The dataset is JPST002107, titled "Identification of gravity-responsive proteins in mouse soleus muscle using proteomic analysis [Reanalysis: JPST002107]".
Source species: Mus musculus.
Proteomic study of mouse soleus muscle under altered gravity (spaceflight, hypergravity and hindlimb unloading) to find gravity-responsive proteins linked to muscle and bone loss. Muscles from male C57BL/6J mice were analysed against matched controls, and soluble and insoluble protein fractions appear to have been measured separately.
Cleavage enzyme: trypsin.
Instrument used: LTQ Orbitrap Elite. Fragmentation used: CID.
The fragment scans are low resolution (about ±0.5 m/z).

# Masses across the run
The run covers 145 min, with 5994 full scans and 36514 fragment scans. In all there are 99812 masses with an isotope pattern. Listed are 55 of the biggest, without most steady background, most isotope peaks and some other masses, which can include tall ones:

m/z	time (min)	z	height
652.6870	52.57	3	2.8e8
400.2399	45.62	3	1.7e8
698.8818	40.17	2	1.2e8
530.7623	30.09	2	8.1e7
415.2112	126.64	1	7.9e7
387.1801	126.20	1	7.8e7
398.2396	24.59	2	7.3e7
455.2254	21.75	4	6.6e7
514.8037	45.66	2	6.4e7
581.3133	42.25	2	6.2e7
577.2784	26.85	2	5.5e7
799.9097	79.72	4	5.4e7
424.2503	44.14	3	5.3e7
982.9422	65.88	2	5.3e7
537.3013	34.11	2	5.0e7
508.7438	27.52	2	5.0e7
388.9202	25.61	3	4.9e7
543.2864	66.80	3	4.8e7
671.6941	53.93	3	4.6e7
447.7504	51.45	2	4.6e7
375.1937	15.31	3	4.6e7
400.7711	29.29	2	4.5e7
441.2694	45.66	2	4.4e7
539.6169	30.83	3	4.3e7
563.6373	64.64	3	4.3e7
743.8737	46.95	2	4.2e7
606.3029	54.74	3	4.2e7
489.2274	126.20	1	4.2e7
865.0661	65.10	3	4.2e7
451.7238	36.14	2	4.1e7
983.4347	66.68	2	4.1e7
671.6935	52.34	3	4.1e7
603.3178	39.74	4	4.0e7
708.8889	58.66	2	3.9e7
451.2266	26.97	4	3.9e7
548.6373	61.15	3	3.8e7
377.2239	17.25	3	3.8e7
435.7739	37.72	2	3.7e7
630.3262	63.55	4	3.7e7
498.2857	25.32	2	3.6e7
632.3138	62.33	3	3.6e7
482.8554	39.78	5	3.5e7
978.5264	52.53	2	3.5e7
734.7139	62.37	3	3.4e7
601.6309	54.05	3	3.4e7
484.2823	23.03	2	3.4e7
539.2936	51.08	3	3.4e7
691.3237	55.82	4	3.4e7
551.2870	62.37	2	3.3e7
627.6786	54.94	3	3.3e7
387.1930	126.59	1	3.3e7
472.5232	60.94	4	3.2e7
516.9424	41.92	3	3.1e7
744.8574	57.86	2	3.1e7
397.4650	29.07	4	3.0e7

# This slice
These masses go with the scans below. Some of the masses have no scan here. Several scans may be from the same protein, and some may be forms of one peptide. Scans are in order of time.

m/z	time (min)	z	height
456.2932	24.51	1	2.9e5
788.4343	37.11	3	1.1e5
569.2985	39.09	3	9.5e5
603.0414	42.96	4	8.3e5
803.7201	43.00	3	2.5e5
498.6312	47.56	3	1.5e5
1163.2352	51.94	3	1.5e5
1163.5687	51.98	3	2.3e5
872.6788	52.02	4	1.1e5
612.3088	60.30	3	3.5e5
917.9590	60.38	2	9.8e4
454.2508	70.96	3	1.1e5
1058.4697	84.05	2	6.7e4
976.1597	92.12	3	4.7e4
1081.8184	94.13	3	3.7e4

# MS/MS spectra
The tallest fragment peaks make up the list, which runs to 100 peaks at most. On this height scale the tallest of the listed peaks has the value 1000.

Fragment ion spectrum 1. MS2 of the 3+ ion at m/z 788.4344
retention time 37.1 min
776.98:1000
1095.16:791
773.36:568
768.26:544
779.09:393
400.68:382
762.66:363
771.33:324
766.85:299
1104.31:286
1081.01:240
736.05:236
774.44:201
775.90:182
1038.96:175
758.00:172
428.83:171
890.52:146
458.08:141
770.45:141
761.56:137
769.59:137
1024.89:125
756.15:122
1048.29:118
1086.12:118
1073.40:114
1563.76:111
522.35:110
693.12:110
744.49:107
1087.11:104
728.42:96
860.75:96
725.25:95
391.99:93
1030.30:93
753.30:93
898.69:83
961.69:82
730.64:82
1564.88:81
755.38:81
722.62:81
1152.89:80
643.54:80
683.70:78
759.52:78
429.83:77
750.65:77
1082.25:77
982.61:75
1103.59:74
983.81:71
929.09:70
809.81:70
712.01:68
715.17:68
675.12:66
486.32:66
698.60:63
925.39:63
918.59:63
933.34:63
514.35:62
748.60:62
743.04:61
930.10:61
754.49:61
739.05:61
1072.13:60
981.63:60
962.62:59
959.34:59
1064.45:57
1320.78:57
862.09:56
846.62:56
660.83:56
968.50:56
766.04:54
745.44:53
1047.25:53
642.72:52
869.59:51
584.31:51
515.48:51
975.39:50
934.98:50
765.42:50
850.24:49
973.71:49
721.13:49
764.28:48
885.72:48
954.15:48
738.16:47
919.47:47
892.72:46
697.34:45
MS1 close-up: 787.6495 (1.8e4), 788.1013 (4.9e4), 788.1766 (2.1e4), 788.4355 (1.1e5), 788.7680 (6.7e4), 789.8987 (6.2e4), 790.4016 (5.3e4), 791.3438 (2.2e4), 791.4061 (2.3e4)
Leading candidate: no peptide assigned

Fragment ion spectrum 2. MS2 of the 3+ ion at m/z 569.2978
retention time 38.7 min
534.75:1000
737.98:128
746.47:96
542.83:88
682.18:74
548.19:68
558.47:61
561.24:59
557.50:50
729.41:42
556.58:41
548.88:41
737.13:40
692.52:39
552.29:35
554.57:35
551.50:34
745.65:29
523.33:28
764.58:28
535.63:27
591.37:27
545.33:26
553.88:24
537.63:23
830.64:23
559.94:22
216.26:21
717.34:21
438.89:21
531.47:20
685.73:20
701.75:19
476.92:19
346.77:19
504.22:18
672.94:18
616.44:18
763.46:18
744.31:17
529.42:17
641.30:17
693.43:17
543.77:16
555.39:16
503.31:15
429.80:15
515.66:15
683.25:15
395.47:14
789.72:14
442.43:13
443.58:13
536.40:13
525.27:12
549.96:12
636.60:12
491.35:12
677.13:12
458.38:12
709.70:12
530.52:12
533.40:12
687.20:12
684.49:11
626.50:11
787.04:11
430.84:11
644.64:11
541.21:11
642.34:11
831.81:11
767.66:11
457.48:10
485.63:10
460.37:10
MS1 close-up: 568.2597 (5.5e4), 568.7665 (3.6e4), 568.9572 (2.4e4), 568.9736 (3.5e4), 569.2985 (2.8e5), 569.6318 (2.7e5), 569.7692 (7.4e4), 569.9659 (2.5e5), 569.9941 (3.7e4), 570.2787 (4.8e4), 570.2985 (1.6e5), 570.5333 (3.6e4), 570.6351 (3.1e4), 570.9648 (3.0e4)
Leading candidate: SKQLEDELATMQK[Carbamidomethyl]K
Confidence in the match: 65%
Competing matches: SKQLEDELATMQKK[Carbamidomethyl] [5%]
Localization is not certain.
Protein: Tropomyosin alpha-3 chain (Tpm3, P21107), if the peptide is right
Annotated peaks (first sequence):
b2	216.26
y7^2	438.89
y13-H2O^3 or y13-NH3^3	534.75
y4	591.37
y5	692.52
y5 M+1	693.43

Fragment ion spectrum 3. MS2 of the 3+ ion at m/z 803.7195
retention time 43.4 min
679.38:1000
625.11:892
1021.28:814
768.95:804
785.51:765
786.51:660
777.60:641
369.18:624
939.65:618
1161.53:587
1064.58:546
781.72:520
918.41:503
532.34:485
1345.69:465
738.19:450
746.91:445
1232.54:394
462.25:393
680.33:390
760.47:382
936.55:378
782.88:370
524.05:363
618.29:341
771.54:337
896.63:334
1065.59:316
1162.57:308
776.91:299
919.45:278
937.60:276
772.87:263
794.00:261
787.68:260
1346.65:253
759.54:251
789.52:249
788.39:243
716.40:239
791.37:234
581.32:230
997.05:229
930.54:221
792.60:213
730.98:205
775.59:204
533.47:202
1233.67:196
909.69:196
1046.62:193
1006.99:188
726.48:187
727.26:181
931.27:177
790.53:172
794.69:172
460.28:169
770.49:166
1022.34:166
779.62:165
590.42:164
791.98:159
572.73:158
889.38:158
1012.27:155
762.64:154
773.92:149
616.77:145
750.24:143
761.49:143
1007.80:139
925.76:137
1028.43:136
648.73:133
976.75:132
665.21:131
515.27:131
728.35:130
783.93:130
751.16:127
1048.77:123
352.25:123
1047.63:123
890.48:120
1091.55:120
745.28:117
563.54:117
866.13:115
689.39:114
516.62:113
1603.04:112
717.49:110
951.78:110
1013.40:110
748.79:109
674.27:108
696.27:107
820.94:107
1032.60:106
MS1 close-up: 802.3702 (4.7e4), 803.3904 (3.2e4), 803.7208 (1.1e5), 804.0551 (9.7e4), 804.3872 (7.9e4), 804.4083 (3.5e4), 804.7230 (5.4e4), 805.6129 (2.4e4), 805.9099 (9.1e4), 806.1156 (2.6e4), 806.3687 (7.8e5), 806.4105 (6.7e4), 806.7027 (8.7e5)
Leading candidate: SSSRAEANDQDAIQEKFYPPR
Confidence in the match: 99%
Protein: Myotilin (Myot, Q9JIF9)
Annotated peaks:
y3-NH3	352.25
y3	369.18
b10^2	524.05
y4	532.34
y4 M+1	533.47
b11^2	581.32
b12^2	616.77
b6	618.29
y10^2	625.11
y5	679.38
y5 M+1	680.33
b7	689.39
b16^2	866.13
y15^2	896.63
b9	918.41
b17-H2O^2	930.54
y7	936.55
y7 M+1	937.60
b17^2	939.65
b18^2	1021.28
b10-H2O	1028.43
y8	1064.58
y8 M+1	1065.59
b11 or y20^2	1161.53
b12	1232.54
b12 M+1	1233.67
b13	1345.69
b13 M+1	1346.65

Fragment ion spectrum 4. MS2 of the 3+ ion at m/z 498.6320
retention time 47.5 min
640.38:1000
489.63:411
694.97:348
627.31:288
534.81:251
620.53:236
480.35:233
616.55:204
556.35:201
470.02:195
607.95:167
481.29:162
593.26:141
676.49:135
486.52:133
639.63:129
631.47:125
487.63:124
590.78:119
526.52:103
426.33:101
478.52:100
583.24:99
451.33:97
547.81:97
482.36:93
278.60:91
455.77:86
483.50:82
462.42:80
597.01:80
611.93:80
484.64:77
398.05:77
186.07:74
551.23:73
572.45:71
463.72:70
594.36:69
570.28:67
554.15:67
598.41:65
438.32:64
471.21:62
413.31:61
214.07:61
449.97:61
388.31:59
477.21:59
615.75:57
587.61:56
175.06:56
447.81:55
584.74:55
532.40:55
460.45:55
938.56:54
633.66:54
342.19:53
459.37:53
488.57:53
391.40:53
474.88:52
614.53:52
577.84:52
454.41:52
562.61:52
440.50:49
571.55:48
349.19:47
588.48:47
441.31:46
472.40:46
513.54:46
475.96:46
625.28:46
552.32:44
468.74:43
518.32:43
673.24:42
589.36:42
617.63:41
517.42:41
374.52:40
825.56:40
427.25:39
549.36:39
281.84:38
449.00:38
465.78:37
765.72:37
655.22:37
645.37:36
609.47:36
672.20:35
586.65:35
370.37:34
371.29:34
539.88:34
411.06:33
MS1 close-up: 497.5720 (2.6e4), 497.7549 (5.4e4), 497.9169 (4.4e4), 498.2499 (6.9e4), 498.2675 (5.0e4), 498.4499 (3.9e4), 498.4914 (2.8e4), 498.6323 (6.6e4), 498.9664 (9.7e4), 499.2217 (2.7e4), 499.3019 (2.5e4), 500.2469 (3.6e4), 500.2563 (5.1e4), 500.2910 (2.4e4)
Leading candidate: AALGLPSSKLPAAAAR
Confidence in the match: 99%
Protein: Obscurin (Obscn, A2AAJ9)
Annotated peaks:
y1	175.06
y6^2	278.60
y4	388.31
b5	426.33
b5 M+1	427.25
y14^3	451.33
y5	459.37
b10^2	470.02
y10^2	486.52
y11^2	534.81
y6	556.35
y14^2	676.49
b9	825.56
b10	938.56

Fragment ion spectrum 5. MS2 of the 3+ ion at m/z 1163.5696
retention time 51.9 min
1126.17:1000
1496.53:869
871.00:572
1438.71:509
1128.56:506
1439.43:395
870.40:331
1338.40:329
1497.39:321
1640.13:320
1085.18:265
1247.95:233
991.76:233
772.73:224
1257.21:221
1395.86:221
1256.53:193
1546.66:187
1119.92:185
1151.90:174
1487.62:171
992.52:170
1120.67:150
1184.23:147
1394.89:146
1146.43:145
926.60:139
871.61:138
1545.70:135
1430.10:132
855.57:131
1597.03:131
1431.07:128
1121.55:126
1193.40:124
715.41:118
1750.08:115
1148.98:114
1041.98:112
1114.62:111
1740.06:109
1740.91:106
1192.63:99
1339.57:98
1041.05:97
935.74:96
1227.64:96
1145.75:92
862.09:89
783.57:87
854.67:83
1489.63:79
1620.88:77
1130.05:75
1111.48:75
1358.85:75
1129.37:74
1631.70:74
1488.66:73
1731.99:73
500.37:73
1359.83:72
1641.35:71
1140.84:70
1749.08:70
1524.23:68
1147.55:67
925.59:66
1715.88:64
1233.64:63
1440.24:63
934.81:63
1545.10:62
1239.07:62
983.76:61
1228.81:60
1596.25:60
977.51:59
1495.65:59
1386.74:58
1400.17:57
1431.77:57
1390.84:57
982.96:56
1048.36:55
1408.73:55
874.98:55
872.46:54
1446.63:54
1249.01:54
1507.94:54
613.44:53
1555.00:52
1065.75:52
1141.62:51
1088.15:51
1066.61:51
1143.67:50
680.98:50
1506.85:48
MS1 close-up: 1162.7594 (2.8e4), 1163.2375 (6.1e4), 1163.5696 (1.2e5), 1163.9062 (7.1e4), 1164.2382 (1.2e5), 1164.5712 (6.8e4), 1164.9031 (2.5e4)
Leading candidate: IPSTVDSNYQQSSVNQPVN[Deamidated]AMSSQAANARPTPK
Confidence in the match: 60%
Competing matches: IPSTVDSNYQQSSVNQPVNAMSSQAAN[Deamidated]ARPTPK [15%]; IPSTVDSNYQQSSVNQPVNAMSSQ[Deamidated]AANARPTPK [10%]
Localization is not certain.
Protein: Myotilin (Myot, Q9JIF9)
Annotated peaks (first sequence):
b6	613.44
y14^2	715.41
y7	783.57
y8	854.67
y17-H2O^2	862.09
y17^2	871.00
b16^2	874.98
y9	925.59
b9	977.51
y20^2	1041.98
y21^2	1085.18
y32^3	1126.17
y22^2	1128.56
y23^2	1192.63
y12	1227.64
y12 M+1	1228.81
b11	1233.64
y24^2	1256.53
y25^2	1338.40
y13	1358.85
y13 M+1	1359.83
y27^2	1438.71
b14-NH3	1489.63
y28^2	1496.53
b14	1506.85
b14 M+1	1507.94
b29^2	1524.23
y29^2	1545.70
y30^2	1596.25
b15	1620.88
y31^2	1640.13

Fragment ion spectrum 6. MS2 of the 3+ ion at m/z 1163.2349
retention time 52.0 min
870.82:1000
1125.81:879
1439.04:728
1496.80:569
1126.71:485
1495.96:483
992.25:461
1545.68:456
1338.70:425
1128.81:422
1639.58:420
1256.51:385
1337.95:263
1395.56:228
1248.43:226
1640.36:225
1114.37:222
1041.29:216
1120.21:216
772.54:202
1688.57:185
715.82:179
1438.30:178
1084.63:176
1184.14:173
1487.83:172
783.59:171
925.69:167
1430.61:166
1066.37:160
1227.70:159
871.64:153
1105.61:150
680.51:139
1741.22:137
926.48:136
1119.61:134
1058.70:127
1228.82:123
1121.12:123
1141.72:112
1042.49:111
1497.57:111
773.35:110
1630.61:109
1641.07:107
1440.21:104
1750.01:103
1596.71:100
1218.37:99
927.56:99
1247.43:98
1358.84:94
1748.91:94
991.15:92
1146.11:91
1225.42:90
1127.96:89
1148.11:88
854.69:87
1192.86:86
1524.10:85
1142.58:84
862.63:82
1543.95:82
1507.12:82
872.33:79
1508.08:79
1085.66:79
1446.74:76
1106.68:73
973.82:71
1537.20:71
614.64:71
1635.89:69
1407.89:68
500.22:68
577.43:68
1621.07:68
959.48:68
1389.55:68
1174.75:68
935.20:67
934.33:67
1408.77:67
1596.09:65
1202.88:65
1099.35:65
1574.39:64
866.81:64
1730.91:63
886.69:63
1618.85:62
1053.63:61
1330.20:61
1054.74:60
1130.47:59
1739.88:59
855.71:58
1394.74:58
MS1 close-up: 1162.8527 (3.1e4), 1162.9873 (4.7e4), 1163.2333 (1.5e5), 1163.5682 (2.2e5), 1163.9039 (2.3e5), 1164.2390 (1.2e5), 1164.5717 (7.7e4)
Leading candidate: IPSTVDSNYQQSSVNQPVNAMSSQAANARPTPK
Confidence in the match: 99%
Protein: Myotilin (Myot, Q9JIF9)
Annotated peaks:
y15^2	772.54
y7	783.59
y8	854.69
y8 M+1	855.71
y17^2	870.82
y9 or y18-H2O^2	925.69
y18^2	934.33
y20^2	1041.29
y10	1053.63
y21^2	1084.63
b10	1105.61
b10 M+1	1106.68
y32^3	1125.81
b22^2	1174.75
b23^2	1218.37
y12	1227.70
y12 M+1	1228.82
y24^2	1256.51
y25^2	1337.95
y13	1358.84
b13-H2O	1389.55
y26^2	1394.74
y27^2	1438.30
y28^2	1495.96
b29^2	1524.10
y15	1543.95
y29^2	1545.68
y30^2	1596.09
y31^2	1639.58
y17	1739.88
b16	1748.91
b16 M+1	1750.01

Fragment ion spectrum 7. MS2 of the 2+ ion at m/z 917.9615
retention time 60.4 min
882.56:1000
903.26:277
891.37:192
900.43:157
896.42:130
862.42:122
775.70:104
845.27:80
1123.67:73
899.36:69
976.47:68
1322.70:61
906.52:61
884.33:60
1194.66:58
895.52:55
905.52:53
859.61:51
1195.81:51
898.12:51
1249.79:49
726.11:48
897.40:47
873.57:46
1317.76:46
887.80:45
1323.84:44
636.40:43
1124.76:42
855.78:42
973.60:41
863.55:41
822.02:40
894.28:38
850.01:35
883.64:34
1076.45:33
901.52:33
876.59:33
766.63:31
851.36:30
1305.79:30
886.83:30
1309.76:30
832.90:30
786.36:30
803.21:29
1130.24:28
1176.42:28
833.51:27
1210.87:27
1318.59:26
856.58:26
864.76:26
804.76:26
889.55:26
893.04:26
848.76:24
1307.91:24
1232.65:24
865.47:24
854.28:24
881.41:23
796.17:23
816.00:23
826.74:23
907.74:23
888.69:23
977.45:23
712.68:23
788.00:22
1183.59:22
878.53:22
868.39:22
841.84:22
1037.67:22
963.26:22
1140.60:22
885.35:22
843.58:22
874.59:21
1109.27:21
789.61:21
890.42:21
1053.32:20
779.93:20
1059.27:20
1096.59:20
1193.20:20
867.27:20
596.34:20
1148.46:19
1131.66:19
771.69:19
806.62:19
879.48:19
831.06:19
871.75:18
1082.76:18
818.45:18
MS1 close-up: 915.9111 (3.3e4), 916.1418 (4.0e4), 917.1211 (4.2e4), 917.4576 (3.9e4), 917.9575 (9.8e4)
Leading candidate: GLDVKQAFNPEGEFQR
Confidence in the match: 99%
Protein: Myotilin (Myot, Q9JIF9)
Annotated peaks:
y5	636.40
y13^2	775.70
y7-NH3	845.27
b8	859.61
y7	862.42
y7 M+1	863.55
b9	973.60
y8	976.47
y8 M+1	977.45
y9	1123.67
y9 M+1	1124.76
y10	1194.66
y10 M+1	1195.81
y11	1322.70
y11 M+1	1323.84

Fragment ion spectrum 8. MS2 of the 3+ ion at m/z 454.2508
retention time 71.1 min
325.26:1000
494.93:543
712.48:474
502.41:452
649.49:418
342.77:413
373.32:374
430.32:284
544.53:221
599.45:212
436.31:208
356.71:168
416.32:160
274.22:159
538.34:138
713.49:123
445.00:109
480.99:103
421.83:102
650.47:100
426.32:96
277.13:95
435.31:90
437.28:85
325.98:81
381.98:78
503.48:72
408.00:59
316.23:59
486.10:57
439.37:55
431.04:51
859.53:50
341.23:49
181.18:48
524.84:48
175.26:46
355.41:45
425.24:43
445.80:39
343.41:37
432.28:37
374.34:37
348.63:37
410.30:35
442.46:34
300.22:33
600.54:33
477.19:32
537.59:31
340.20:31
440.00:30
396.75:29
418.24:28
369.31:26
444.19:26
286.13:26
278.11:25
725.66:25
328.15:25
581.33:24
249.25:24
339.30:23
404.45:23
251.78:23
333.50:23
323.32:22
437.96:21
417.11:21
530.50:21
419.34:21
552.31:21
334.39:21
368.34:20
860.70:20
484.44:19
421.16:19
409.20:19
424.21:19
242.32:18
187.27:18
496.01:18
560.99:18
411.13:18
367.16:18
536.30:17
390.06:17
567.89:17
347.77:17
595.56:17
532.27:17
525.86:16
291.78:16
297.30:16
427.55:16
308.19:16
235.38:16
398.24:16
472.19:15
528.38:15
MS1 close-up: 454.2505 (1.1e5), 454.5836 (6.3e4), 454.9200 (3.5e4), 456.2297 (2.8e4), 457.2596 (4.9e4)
Leading candidate: C[Carbamidomethyl]LAVGMVKEVVR
Confidence in the match: 80%
Protein: Nuclear receptor subfamily 4 group A member 2 (Nr4a2, Q06219) (or a close relative), if the peptide is right
Annotated peaks:
y1	175.26
y2 or b2	274.22
y3	373.32
y3 M+1	374.34
a4	416.32
b4-H2O	426.32
b8^2	430.32
b4	444.19
b9^2	494.93
y4	502.41
y4 M+1	503.48
y10^2 or b10^2	544.53
b8	859.53

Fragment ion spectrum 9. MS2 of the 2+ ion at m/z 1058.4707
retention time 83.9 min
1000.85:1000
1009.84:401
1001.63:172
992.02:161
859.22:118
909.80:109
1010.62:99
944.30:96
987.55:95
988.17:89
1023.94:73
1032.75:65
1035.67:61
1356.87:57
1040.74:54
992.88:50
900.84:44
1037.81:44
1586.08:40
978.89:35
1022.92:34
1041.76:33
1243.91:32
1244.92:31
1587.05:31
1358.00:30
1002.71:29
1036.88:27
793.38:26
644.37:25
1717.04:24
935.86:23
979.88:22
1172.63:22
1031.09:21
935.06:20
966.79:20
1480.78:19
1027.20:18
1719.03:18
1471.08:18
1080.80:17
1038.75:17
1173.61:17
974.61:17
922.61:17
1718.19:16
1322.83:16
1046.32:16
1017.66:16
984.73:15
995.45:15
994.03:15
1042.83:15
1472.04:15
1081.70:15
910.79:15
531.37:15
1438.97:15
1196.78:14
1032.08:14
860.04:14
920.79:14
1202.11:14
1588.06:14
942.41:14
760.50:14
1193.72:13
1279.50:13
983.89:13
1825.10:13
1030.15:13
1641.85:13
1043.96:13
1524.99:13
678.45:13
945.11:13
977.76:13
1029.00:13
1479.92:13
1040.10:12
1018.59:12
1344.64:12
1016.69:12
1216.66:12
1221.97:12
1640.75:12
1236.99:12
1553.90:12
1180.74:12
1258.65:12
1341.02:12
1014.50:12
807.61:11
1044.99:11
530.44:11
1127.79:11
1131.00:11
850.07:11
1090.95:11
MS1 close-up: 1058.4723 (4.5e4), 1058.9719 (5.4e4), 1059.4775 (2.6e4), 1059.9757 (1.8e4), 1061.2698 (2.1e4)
Leading candidate: YKAISDELDHALNDMTS[Phospho]I
Confidence in the match: 55%
Competing matches: YKAISDELDHALNDMT[Phospho]SI [45%]
Localization is not certain.
Protein: Tropomyosin alpha-3 chain (Tpm3, P21107)
Annotated peaks (first sequence):
b15^2	859.22
b16^2	909.80
b17-H3PO4^2 or y8	944.30
p-H3PO4^2	1009.84
b9	1035.67
b10	1172.63
b10 M+1	1173.61
b11	1243.91
b11 M+1	1244.92
b12	1356.87
b12 M+1	1358.00
b14	1586.08
b14 M+1	1587.05
b15	1717.04
b15 M+1	1718.19

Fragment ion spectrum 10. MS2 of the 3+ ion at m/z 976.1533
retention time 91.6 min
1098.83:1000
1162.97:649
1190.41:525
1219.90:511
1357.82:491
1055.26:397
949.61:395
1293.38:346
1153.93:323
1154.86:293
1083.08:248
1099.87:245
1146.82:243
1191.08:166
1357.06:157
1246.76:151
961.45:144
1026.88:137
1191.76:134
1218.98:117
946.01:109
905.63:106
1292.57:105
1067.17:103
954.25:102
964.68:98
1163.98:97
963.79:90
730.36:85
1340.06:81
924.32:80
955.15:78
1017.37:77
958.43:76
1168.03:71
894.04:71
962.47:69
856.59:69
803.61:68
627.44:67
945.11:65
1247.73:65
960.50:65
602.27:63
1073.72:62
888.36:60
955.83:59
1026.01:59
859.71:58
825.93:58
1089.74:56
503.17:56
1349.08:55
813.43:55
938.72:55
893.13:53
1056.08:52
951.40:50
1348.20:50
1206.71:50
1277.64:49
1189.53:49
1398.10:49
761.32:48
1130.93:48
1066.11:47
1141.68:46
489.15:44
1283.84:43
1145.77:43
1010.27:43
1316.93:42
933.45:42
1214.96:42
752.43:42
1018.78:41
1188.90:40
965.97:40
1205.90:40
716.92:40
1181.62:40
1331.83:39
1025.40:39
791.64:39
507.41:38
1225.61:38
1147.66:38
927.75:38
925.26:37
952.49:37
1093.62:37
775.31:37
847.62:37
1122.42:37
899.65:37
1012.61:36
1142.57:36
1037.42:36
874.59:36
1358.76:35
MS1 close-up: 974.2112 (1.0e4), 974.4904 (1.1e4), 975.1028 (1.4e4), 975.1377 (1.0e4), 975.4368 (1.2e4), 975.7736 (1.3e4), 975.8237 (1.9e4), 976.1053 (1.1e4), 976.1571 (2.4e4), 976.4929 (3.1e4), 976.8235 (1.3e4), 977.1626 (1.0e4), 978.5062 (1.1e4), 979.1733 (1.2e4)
Leading candidate: IVEFLQSFDEITAM[Oxidation]TGDGVN[Deamidated]DAPALKK
Confidence in the match: 10%
Competing matches: IVEFLQSFDEITAM[Oxidation]TGDGVNDAPALKK selected as M+1 [5%]; IVEFLQ[Deamidated]SFDEITAM[Oxidation]TGDGVNDAPALKK [5%]
Protein: Sarcoplasmic/endoplasmic reticulum calcium ATPase 2 (Atp2a2, O55143), if the peptide is right
Annotated peaks (first sequence):
b4	489.15
b5	602.27
y6	627.44
b6	730.36
y25^3	905.63
b8	964.68
y20^2	1055.26
y21^2	1098.83
y22^2	1162.97
y23^2	1219.90
y24^2	1293.38
y25^2	1357.82

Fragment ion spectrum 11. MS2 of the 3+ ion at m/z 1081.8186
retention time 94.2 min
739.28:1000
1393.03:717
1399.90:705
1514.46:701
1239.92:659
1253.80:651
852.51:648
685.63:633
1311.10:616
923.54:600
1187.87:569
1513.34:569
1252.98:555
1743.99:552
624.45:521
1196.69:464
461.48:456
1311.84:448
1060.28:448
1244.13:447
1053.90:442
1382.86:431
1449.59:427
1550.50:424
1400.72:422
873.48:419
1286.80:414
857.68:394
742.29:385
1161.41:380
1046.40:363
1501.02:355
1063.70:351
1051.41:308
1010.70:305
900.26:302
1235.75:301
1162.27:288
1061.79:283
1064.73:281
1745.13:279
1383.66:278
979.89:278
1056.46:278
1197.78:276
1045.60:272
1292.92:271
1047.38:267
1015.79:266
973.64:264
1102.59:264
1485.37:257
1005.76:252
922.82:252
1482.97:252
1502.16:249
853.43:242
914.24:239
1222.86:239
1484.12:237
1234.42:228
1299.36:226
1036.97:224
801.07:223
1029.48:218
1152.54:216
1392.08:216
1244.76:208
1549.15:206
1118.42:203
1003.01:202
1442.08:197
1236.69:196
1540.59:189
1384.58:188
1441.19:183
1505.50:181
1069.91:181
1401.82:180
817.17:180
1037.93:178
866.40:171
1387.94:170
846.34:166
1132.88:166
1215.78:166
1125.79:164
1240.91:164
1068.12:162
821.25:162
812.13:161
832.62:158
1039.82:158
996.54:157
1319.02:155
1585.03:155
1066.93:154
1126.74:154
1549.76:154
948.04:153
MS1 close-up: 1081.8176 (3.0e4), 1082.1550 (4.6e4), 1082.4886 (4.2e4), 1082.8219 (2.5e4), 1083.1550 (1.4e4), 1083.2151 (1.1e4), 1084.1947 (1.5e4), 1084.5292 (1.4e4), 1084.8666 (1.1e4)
Leading candidate: C[Carbamidomethyl]HQYDGLVELATIC[Carbamidomethyl]ALC[Carbamidomethyl]NDSALDYNEAK
Confidence in the match: 99%
Protein: Sarcoplasmic/endoplasmic reticulum calcium ATPase 2 (Atp2a2, O55143)
Annotated peaks:
y4	461.48
y5	624.45
y6	739.28
y7	852.51
y7 M+1	853.43
b16-H2O^2	914.24
y8	923.54
b8	973.64
y17^2	979.89
b17^2	1003.01
y9	1010.70
b18^2	1060.28
b9	1102.59
y10	1125.79
b20^2	1161.41
b21^2	1196.69
b10	1215.78
y11	1239.92
y11 M+1	1240.91
b11	1286.80
b12	1387.94
y12	1399.90
y12 M+1	1400.72
b25^2	1449.59
b13-H2O	1482.97
b13-H2O M+1	1484.12
b13	1501.02
b13 M+1	1502.16
y15	1743.99
y15 M+1	1745.13

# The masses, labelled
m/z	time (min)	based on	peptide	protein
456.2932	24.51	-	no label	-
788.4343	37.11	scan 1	no label	-
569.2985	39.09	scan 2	SKQLEDELATMQK[Carbamidomethyl]K (uncertain)	Tpm3, if the peptide is right
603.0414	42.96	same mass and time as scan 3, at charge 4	SSSRAEANDQDAIQEKFYPPR	Myot
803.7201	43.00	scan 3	SSSRAEANDQDAIQEKFYPPR	Myot
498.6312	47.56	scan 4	AALGLPSSKLPAAAAR	Obscn
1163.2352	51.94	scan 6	IPSTVDSNYQQSSVNQPVNAMSSQAANARPTPK	Myot
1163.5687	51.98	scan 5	IPSTVDSNYQQSSVNQPVN[Deamidated]AMSSQAANARPTPK (site uncertain)	Myot
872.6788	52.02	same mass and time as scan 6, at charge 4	IPSTVDSNYQQSSVNQPVNAMSSQAANARPTPK	Myot
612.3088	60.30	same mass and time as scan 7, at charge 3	GLDVKQAFNPEGEFQR	Myot
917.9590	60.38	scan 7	GLDVKQAFNPEGEFQR	Myot
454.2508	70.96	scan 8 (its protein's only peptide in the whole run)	C[Carbamidomethyl]LAVGMVKEVVR (uncertain)	Nr4a2 (or a close relative), if the peptide is right (rests on one peptide)
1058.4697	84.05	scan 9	YKAISDELDHALNDMTS[Phospho]I (site uncertain)	Tpm3
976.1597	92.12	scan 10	IVEFLQSFDEITAM[Oxidation]TGDGVN[Deamidated]DAPALKK (only a guess)	Atp2a2, if the peptide is right
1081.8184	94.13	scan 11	C[Carbamidomethyl]HQYDGLVELATIC[Carbamidomethyl]ALC[Carbamidomethyl]NDSALDYNEAK	Atp2a2

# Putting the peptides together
- Scans 3, 5, 6 and 7: 3 peptides of Myotilin (Myot, Q9JIF9). These scans cover residues 111-143, 229-249 and 468-483 of its 496 residues.